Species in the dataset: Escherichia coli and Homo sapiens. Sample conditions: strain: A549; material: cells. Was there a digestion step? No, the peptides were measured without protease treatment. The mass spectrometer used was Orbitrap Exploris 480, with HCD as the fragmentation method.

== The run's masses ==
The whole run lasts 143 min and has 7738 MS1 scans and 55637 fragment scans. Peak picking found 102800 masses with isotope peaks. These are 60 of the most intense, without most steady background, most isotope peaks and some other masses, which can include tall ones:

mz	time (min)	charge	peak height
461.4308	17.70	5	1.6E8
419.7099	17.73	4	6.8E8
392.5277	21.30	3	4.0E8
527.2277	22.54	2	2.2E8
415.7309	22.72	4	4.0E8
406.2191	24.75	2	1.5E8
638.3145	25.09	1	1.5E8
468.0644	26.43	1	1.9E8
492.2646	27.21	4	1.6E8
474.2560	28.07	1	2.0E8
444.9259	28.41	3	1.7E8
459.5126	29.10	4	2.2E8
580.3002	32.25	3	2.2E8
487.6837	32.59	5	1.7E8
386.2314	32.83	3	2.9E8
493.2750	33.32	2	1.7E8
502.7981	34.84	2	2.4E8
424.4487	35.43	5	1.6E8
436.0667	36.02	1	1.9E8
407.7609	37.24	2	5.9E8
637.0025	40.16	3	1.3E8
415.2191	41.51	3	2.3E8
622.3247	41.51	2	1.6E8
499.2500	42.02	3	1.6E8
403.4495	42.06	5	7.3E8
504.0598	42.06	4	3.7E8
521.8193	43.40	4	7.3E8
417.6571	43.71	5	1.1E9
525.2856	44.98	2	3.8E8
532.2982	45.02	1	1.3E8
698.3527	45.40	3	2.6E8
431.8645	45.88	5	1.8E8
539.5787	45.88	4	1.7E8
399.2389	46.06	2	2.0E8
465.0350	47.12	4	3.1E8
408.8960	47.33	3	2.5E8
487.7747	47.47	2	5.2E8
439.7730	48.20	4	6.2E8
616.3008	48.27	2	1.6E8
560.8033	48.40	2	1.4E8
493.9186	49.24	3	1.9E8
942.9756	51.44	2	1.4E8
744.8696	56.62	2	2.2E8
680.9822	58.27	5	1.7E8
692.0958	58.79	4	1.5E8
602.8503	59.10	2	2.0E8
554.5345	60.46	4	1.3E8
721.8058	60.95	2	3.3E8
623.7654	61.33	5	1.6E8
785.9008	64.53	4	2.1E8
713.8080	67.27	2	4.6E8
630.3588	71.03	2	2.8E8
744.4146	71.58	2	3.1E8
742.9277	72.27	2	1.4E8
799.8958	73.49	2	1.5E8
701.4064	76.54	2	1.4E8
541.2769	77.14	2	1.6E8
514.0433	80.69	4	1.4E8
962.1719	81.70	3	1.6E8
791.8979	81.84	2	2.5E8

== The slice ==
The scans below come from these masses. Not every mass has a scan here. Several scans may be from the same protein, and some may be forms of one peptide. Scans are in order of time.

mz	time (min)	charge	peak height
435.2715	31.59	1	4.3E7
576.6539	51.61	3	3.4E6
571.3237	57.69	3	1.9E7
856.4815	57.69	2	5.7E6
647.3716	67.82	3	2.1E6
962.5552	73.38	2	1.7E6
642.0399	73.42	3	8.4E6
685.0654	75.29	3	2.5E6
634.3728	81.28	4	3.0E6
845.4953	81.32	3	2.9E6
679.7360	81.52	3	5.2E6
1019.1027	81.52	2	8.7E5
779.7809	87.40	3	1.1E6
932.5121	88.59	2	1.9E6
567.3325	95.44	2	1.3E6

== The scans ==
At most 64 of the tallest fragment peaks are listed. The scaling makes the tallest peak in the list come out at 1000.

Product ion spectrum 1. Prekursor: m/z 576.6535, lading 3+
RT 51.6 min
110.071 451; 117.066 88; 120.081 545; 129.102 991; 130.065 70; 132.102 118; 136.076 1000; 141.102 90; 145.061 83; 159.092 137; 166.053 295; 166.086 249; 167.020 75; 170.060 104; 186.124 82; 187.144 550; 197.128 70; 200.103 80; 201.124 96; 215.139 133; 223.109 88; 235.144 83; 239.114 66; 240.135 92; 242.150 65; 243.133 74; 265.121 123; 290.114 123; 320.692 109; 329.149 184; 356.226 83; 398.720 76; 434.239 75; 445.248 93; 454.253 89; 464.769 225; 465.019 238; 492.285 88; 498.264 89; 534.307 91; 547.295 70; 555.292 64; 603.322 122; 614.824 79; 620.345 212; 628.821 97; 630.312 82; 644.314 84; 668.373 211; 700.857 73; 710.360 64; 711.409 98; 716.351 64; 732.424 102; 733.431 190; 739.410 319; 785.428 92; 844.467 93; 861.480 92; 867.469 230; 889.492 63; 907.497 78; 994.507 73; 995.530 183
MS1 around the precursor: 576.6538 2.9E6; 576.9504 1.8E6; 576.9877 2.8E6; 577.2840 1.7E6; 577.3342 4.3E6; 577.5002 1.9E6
Peak labels: 166.053: y1, 265.121: y2, 492.285: y4, 620.345: y5, 733.431: y6, 861.480: y7, 555.292: b5, 668.373: b6, 739.410: b7, 867.469: b8, 434.239: b8++, 995.530: b9, 498.264: b9++, 732.424: b13++, 201.124: y2-CH4SO, 603.322: y5-NH3, 844.467: y7-NH3, 141.102: a2, 242.150: a3, 356.226: internal QKV
Suggested sequence: APTRELAQQIQKVVM(+15.99)
Confidence: 99%
Could also be: none
Protein: Eukaryotic initiation factor 4A-I (EIF4A1, P60842)

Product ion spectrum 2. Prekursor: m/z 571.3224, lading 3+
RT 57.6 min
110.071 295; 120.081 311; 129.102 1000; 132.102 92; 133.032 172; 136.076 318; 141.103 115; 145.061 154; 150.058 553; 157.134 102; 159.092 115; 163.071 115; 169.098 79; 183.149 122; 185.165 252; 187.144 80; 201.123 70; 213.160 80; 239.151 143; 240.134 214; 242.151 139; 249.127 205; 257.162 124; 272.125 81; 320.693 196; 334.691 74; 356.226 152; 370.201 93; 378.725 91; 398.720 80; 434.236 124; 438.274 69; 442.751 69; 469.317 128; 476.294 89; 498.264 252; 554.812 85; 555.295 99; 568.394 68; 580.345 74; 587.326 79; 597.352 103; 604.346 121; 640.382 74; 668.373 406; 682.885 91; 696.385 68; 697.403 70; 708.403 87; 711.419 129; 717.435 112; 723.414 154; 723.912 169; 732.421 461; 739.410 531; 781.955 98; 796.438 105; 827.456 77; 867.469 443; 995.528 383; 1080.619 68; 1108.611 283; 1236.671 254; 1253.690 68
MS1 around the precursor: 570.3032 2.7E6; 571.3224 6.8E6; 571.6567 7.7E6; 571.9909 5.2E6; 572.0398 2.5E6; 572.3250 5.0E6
Relative to scan 1, this peptide measures about 15.99 Da lighter. Recurring here: scan 1's b5, b6, b7, b8, b8++, b9, b9++ and b13++. Shifted by that mass: that scan's y1 to 150.058, y2 to 249.127, y4 to 476.294, y5 to 604.346, y6 to 717.435.
Peak labels: 150.058: y1, 249.127: y2, 476.294: y4, 604.346: y5, 717.435: y6, 169.098: b2, 555.295: b5, 668.373: b6, 334.691: b6++, 739.410: b7, 867.469: b8, 434.236: b8++, 995.528: b9, 498.264: b9++, 1108.611: b10, 554.812: b10++, 1236.671: b11, 682.885: b12++, 732.421: b13++, 781.955: b14++, 587.326: y5-NH3, 723.414: b13-H2O++, 723.912: b13-NH3++, 141.103: a2, 242.151: a3, 640.382: a6, 711.419: a7, 1080.619: a10, 257.162: internal QK, 356.226: internal QKV, 469.317: internal IQKV
Suggested sequence: APTRELAQQIQKVVM
Confidence: 99%
Could also be: none
Protein: Eukaryotic initiation factor 4A-I (EIF4A1, P60842)

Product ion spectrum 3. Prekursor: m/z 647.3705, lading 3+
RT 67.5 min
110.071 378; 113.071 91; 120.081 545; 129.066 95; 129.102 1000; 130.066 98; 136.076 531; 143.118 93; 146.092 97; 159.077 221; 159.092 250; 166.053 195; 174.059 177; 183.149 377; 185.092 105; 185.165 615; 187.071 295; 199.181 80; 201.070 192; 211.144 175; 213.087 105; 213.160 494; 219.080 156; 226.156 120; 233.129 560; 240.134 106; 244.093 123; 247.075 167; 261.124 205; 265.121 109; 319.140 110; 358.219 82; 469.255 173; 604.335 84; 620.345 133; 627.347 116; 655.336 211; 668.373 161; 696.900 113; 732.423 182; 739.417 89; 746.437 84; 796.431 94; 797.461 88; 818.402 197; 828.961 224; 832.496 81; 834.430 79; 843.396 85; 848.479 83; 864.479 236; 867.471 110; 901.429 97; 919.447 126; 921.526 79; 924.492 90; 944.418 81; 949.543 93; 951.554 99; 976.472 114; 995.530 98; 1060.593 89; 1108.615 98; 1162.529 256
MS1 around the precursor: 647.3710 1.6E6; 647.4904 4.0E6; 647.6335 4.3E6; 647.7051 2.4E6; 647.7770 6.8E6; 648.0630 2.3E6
Compared with scan 1, this peptide measures about 212.15 Da heavier. The peaks in common include that scan's y1, y2 and y5. Moved by the same mass: that scan's b7 to 951.554 (b9 here).
Peak labels: 166.053: y1, 265.121: y2, 620.345: y5, 1060.593: y9, 828.961: y14++, 864.479: y15++, 213.160: b2, 951.554: b9, 185.165: a2
Suggested sequence: VLAPTRELAQQIQKVVM(+15.99)
Confidence: 99%
Could also be: none
Protein: Eukaryotic initiation factor 4A-I (EIF4A1, P60842)

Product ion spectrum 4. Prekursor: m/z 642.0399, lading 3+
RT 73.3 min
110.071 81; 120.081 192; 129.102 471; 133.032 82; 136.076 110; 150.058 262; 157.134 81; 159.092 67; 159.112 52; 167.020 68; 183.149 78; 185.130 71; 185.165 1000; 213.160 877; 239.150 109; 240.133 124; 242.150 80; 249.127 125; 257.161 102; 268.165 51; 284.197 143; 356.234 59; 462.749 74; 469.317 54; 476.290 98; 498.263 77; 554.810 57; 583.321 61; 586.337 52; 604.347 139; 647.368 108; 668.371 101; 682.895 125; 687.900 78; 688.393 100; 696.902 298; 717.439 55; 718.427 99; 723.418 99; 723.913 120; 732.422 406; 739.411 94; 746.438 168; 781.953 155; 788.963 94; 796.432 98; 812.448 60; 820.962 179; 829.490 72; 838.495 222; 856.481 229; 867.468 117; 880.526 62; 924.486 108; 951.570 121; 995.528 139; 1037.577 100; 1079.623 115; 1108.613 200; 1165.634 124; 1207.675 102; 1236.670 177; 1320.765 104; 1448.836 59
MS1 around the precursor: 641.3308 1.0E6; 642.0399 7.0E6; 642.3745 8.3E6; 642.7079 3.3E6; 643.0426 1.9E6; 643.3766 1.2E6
Relative to scan 3, the neutral mass is about 15.99 Da lighter. Recurring here: scan 3's b2 and b9. Moved by the same mass, divided by the ion's charge: that scan's y1 to 150.058, y2 to 249.127, y5 to 604.347, y14++ to 820.962, y15++ to 856.481.
Peak labels: 150.058: y1, 249.127: y2, 476.290: y4, 604.347: y5, 717.439: y6, 820.962: y14++, 856.481: y15++, 213.160: b2, 284.197: b3, 880.526: b8, 951.570: b9, 1079.623: b10, 1207.675: b11, 1320.765: b12, 1448.836: b13, 788.963: b14++, 838.495: b15++, 812.448: y14-NH3++, 829.490: b15-H2O++, 185.165: a2, 157.134: internal LA-CO, 185.130: internal LA, 242.150: internal QI, 257.161: internal QK, 469.317: internal IQKV, 668.371: internal PTRELA
Suggested sequence: VLAPTRELAQQIQKVVM
Confidence: 99%
Could also be: none
Protein: Eukaryotic initiation factor 4A-I (EIF4A1, P60842)

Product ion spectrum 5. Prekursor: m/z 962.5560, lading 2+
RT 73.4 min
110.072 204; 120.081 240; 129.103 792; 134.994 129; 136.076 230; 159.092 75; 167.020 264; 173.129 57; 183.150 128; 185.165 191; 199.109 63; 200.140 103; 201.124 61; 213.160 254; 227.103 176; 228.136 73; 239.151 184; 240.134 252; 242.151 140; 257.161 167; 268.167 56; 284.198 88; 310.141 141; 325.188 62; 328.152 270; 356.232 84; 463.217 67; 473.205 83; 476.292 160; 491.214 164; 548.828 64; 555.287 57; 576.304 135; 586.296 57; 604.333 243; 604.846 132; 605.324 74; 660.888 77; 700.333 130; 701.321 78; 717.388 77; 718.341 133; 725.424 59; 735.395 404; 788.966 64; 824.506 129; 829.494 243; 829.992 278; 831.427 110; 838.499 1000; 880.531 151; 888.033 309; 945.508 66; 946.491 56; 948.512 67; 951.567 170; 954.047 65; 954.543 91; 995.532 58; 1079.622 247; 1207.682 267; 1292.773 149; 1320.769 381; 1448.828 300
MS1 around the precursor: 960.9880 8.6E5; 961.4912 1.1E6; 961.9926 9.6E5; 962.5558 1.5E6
Same neutral mass as scan 4, in a different charge state and at about the same time. The peaks in common include that scan's b9, b10, b11, b12, b13, b14++, b15++ and y4.
Peak labels: 476.292: y4, 213.160: b2, 284.198: b3, 880.531: b8, 951.567: b9, 1079.622: b10, 1207.682: b11, 1320.769: b12, 660.888: b12++, 1448.828: b13, 788.966: b14++, 838.499: b15++, 888.033: b16++, 829.494: b15-H2O++, 829.992: b15-NH3++, 185.165: a2, 1292.773: a12, 954.047: precursor-NH3++, 199.109: internal PT, 242.151: internal QI, 257.161: internal QK, 356.232: internal QKV, 954.543: precursor-NH3++ 13C
Suggested sequence: VLAPTRELAQQIQKVVM
Confidence: 99%
Could also be: none
Protein: Eukaryotic initiation factor 4A-I (EIF4A1, P60842)

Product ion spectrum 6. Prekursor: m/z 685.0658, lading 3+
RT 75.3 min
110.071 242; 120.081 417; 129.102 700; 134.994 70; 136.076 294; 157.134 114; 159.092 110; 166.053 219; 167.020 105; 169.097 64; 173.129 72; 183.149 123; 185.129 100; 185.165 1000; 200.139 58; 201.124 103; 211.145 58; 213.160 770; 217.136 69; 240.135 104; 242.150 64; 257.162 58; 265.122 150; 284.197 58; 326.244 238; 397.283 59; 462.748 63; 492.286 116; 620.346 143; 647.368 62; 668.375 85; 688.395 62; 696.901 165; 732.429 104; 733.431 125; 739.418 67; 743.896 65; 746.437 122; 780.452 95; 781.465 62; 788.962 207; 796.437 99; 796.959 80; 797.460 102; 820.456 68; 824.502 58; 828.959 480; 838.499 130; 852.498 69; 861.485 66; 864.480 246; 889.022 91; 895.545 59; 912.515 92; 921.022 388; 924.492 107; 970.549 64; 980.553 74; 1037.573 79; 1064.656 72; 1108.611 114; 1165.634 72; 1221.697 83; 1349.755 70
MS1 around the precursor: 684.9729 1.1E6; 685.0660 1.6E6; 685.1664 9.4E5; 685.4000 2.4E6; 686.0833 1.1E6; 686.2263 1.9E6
Relative to scan 3, this peptide measures about 113.09 Da heavier. Recurring here: that scan's y1, y2, y5, y14++ and y15++. Shifted by that mass: that scan's b2 to 326.244 (b3 here), b9 to 1064.656 (b10 here).
Peak labels: 166.053: y1, 265.122: y2, 492.286: y4, 620.346: y5, 733.431: y6, 861.485: y7, 828.959: y14++, 864.480: y15++, 921.022: y16++, 970.549: y17++, 213.160: b2, 326.244: b3, 397.283: b4, 1064.656: b10, 781.465: b14++, 201.124: y2-CH4SO, 796.959: y14-CH4SO++, 889.022: y16-CH4SO++, 912.515: y16-NH3++, 185.165: a2, 157.134: internal LA-CO, 169.097: internal AP, 185.129: internal LA, 242.150: internal QI, 257.162: internal QK, 284.197: internal VLA, 668.375: internal PTRELA, 797.460: y14-CH4SO++ 13C
Suggested sequence: LVLAPTRELAQQIQKVVM(+15.99)
Confidence: 99%
Could also be: none
Protein: Eukaryotic initiation factor 4A-I (EIF4A1, P60842)

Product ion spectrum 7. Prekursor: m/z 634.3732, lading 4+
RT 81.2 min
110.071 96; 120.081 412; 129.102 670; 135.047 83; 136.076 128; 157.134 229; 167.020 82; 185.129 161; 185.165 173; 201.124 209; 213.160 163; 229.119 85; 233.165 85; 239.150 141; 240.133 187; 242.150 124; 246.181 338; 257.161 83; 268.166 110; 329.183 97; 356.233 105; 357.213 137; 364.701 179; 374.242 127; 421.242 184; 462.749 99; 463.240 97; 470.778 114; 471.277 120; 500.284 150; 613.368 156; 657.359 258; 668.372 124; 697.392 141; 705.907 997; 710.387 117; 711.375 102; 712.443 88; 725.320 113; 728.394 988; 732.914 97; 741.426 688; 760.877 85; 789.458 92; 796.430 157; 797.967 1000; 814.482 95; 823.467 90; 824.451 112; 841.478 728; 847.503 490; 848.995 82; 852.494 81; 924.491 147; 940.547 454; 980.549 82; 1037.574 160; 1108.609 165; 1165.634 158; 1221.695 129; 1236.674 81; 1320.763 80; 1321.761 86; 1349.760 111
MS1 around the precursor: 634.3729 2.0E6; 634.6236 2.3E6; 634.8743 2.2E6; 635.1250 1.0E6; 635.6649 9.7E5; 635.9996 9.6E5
Peak labels: 246.181: y2, 374.242: y3, 814.482: y7, 705.907: y12++, 741.426: y13++, 797.967: y14++, 847.503: y15++, 229.119: b2, 357.213: b3, 657.359: b6, 329.183: b6++, 728.394: b7, 364.701: b7++, 841.478: b8, 421.242: b8++, 940.547: b9, 470.778: b9++, 697.392: y12-NH3++, 732.914: y13-NH3++, 789.458: y14-NH3++, 710.387: b7-H2O, 823.467: b8-H2O, 824.451: b8-NH3, 852.494: b16-NH3++, 201.124: a2, 157.134: internal AL-CO, 185.129: internal AL, 185.165: internal LV-CO, 213.160: internal LV, 242.150: internal QI, 257.161: internal QK, 500.284: internal TREL, 668.372: internal PTRELA, 471.277: b9++ 13C
Suggested sequence: DLKATQALVLAPTRELAQQIQKV
Confidence: 99%
Could also be: none
Protein: Eukaryotic initiation factor 4A-I (EIF4A1, P60842)

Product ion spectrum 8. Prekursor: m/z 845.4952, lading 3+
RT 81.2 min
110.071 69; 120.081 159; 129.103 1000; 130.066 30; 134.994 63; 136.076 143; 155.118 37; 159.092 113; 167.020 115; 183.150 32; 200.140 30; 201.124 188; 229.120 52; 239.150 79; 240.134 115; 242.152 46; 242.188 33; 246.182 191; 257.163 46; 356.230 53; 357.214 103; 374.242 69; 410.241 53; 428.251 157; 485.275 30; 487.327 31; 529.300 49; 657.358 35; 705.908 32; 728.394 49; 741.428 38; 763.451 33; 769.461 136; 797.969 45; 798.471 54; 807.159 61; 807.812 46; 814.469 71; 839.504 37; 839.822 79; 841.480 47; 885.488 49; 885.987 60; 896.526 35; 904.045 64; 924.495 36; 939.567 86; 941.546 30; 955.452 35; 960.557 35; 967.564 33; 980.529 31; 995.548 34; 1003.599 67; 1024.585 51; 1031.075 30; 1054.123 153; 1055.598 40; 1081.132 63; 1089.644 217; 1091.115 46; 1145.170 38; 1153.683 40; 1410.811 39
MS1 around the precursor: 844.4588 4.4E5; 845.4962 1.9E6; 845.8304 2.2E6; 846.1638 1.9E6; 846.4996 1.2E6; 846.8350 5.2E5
The same neutral mass as scan 7, in a different charge state and at about the same time. Shared peaks include that scan's b6, b7, b8, y2, y3, y12++, y13++ and y14++.
Peak labels: 246.182: y2, 374.242: y3, 487.327: y4, 1410.811: y12, 705.908: y12++, 741.428: y13++, 797.969: y14++, 904.045: y16++, 939.567: y17++, 1003.599: y18++, 1054.123: y19++, 1089.644: y20++, 1153.683: y21++, 769.461: y21+++, 807.159: y22+++, 229.120: b2, 357.214: b3, 428.251: b4, 529.300: b5, 657.358: b6, 728.394: b7, 841.480: b8, 896.526: b17++, 960.557: b18++, 1024.585: b19++, 1081.132: b20++, 1145.170: b21++, 356.230: y3-H2O, 410.241: b4-H2O, 201.124: a2, 839.504: precursor-H2O+++, 839.822: precursor-NH3+++, 200.140: internal KA, 242.152: internal QI, 242.188: internal LK, 257.163: internal QK, 798.471: y14++ 13C
Suggested sequence: DLKATQALVLAPTRELAQQIQKV
Confidence: 99%
Could also be: none
Protein: Eukaryotic initiation factor 4A-I (EIF4A1, P60842)

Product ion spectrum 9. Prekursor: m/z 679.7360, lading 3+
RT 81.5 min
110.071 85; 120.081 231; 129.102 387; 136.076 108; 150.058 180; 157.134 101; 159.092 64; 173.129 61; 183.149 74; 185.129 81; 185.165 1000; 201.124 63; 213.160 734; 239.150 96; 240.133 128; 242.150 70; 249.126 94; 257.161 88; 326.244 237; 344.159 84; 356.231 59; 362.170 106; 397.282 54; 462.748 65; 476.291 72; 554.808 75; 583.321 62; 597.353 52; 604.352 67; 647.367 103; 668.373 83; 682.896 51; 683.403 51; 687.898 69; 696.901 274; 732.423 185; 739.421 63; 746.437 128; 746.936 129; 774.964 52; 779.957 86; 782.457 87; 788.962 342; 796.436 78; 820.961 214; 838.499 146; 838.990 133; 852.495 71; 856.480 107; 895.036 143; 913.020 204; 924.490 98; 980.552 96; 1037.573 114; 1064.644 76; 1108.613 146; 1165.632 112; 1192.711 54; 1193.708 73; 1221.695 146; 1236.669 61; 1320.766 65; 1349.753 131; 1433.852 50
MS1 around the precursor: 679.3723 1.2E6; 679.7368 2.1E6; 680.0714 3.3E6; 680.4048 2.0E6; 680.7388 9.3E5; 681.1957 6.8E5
Compared with scan 6, the neutral mass is about 15.99 Da lighter. Recurring here: scan 6's b2, b3, b4 and b10. Moved by the same mass, divided by the ion's charge: that scan's y1 to 150.058, y2 to 249.126, y4 to 476.291, y5 to 604.352, y14++ to 820.961.
Peak labels: 150.058: y1, 249.126: y2, 476.291: y4, 604.352: y5, 820.961: y14++, 856.480: y15++, 913.020: y16++, 213.160: b2, 326.244: b3, 397.282: b4, 1064.644: b10, 1192.711: b11, 1320.766: b12, 1433.852: b13, 895.036: b16++, 185.165: a2, 356.231: internal QKV, 668.373: internal PTRELA, 1193.708: b11 13C
Suggested sequence: LVLAPTRELAQQIQKVVM
Confidence: 99%
Could also be: none
Protein: Eukaryotic initiation factor 4A-I (EIF4A1, P60842)

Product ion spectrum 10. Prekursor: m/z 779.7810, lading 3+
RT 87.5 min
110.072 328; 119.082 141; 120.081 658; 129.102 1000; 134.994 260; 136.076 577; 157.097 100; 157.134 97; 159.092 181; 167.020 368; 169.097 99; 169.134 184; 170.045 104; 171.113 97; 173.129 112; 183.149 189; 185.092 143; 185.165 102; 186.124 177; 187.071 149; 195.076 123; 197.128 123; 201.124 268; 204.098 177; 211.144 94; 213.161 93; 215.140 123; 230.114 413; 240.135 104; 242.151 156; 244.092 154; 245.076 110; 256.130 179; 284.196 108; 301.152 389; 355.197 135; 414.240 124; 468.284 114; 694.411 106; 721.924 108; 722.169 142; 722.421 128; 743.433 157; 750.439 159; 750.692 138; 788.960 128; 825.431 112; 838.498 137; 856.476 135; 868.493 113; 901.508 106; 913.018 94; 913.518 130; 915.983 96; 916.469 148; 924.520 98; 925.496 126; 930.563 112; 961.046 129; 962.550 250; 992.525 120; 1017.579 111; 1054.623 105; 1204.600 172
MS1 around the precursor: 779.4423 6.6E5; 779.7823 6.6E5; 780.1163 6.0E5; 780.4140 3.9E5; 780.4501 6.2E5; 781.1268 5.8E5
Peak labels: 721.924: y12++, 856.476: y15++, 913.018: y16++, 962.550: y17++, 1054.623: y19++, 230.114: b2, 301.152: b3, 414.240: b4, 722.421: y12++ 13C, 913.518: y16++ 13C
Suggested sequence: TQALVLAPTRELAQQIQKVVM
Confidence: 90%
Could also be: none
Protein: Eukaryotic initiation factor 4A-I (EIF4A1, P60842)

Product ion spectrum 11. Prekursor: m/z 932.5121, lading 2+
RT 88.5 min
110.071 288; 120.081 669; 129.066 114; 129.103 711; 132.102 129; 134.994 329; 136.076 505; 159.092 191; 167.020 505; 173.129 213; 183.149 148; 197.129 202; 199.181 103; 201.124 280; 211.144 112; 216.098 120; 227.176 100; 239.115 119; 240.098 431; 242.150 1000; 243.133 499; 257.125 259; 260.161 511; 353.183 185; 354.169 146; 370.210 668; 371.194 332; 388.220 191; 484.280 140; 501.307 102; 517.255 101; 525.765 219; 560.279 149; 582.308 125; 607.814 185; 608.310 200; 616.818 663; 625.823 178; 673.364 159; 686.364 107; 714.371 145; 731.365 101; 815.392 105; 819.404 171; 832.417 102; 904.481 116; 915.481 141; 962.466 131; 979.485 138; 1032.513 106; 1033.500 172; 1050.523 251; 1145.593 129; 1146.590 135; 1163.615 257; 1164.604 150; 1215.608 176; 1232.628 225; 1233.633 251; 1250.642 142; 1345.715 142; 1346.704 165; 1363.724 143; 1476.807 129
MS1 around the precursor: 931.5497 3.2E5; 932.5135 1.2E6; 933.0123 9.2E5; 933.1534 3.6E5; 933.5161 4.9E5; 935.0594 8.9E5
Peak labels: 132.102: y1, 260.161: y2, 388.220: y3, 501.307: y4, 216.098: b2, 731.365: b8, 832.417: b9, 979.485: b10, 1050.523: b11, 525.765: b11++, 1163.615: b12, 582.308: b12++, 1250.642: b13, 625.823: b13++, 1363.724: b14, 1476.807: b15, 242.150: y2-H2O, 243.133: y2-NH3, 370.210: y3-H2O, 371.194: y3-NH3, 484.280: y4-NH3, 815.392: b9-NH3, 962.466: b10-NH3, 1032.513: b11-H2O, 1033.500: b11-NH3, 517.255: b11-NH3++, 1145.593: b12-H2O, 1146.590: b12-NH3, 1232.628: b13-H2O, 616.818: b13-H2O++, 1345.715: b14-H2O, 1346.704: b14-NH3, 673.364: b14-H2O++, 173.129: internal IS-CO, 199.181: internal IL-CO, 201.124: internal IS, 227.176: internal IL, 257.125: internal QQ, 120.081: imm F, 1233.633: b13-H2O 13C
Suggested sequence: QSGTGKTATFAISILQQI
Confidence: 50%
Could also be: QSGTGKTATFAISILQQL - 50%
I/L variants: identical fragment masses.
Protein: Eukaryotic initiation factor 4A-I (EIF4A1, P60842) (or a close relative)

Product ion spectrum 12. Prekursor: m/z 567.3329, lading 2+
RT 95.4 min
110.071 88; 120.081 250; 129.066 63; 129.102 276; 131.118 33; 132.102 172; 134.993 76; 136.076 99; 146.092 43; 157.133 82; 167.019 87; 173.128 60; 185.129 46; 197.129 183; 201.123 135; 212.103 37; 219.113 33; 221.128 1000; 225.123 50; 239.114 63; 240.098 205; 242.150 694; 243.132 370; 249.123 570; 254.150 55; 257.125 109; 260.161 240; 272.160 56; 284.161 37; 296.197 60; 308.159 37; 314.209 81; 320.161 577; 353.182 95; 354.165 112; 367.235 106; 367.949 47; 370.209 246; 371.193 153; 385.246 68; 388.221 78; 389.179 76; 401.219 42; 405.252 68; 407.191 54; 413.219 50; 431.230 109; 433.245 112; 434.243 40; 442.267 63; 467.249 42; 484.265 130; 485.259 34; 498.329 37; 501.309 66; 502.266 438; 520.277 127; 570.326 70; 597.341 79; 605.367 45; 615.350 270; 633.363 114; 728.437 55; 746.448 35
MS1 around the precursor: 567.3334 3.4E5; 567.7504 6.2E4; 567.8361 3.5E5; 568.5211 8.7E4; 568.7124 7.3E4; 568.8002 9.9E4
Peak labels: 132.102: y1, 260.161: y2, 388.221: y3, 249.123: b2, 320.161: b3, 433.245: b4, 520.277: b5, 633.363: b6, 746.448: b7, 242.150: y2-H2O, 243.132: y2-NH3, 370.209: y3-H2O, 371.193: y3-NH3, 502.266: b5-H2O, 615.350: b6-H2O, 728.437: b7-H2O, 221.128: a2, 405.252: a4, 605.367: a6, 157.133: internal AI-CO, 173.128: internal IS-CO, 185.129: internal AI, 201.123: internal IS, 219.113: internal FA, 254.150: internal AIS-H2O, 257.125: internal QQ, 272.160: internal AIS, 296.197: internal ISI-H2O, 314.209: internal ISI, 385.246: internal AISI, 442.267: internal SILQ, 120.081: imm F
Suggested sequence: TFAISILQQI
Confidence: 50%
Could also be: TFAISILQQL - 50%
I/L variants: identical fragment masses.
Protein: Eukaryotic initiation factor 4A-I (EIF4A1, P60842) (or a close relative)

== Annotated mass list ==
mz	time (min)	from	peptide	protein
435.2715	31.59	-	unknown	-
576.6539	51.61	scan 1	APTRELAQQIQKVVM(+15.99)	EIF4A1
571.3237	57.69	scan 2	APTRELAQQIQKVVM	EIF4A1
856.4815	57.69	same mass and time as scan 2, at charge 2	APTRELAQQIQKVVM	EIF4A1
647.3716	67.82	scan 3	VLAPTRELAQQIQKVVM(+15.99)	EIF4A1
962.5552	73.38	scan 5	VLAPTRELAQQIQKVVM	EIF4A1
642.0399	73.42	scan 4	VLAPTRELAQQIQKVVM	EIF4A1
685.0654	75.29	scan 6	LVLAPTRELAQQIQKVVM(+15.99)	EIF4A1
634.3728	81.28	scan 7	DLKATQALVLAPTRELAQQIQKV	EIF4A1
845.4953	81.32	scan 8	DLKATQALVLAPTRELAQQIQKV	EIF4A1
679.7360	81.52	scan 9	LVLAPTRELAQQIQKVVM	EIF4A1
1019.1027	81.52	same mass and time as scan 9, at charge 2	LVLAPTRELAQQIQKVVM	EIF4A1
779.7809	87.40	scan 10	TQALVLAPTRELAQQIQKVVM	EIF4A1
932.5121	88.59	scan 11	QSGTGKTATFAISILQQI (I or L uncertain)	EIF4A1 (or a close relative)
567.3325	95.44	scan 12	TFAISILQQI (I or L uncertain)	EIF4A1 (or a close relative)

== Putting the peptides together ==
- Scans 1, 2, 3, 4, 5, 6, 7, 8, 9, 10, 11 and 12: 7 peptides of Eukaryotic initiation factor 4A-I (EIF4A1, P60842). These scans cover residues 77-94 and 97-121 of its 406 residues. 2 of the peptides could also come from a close relative.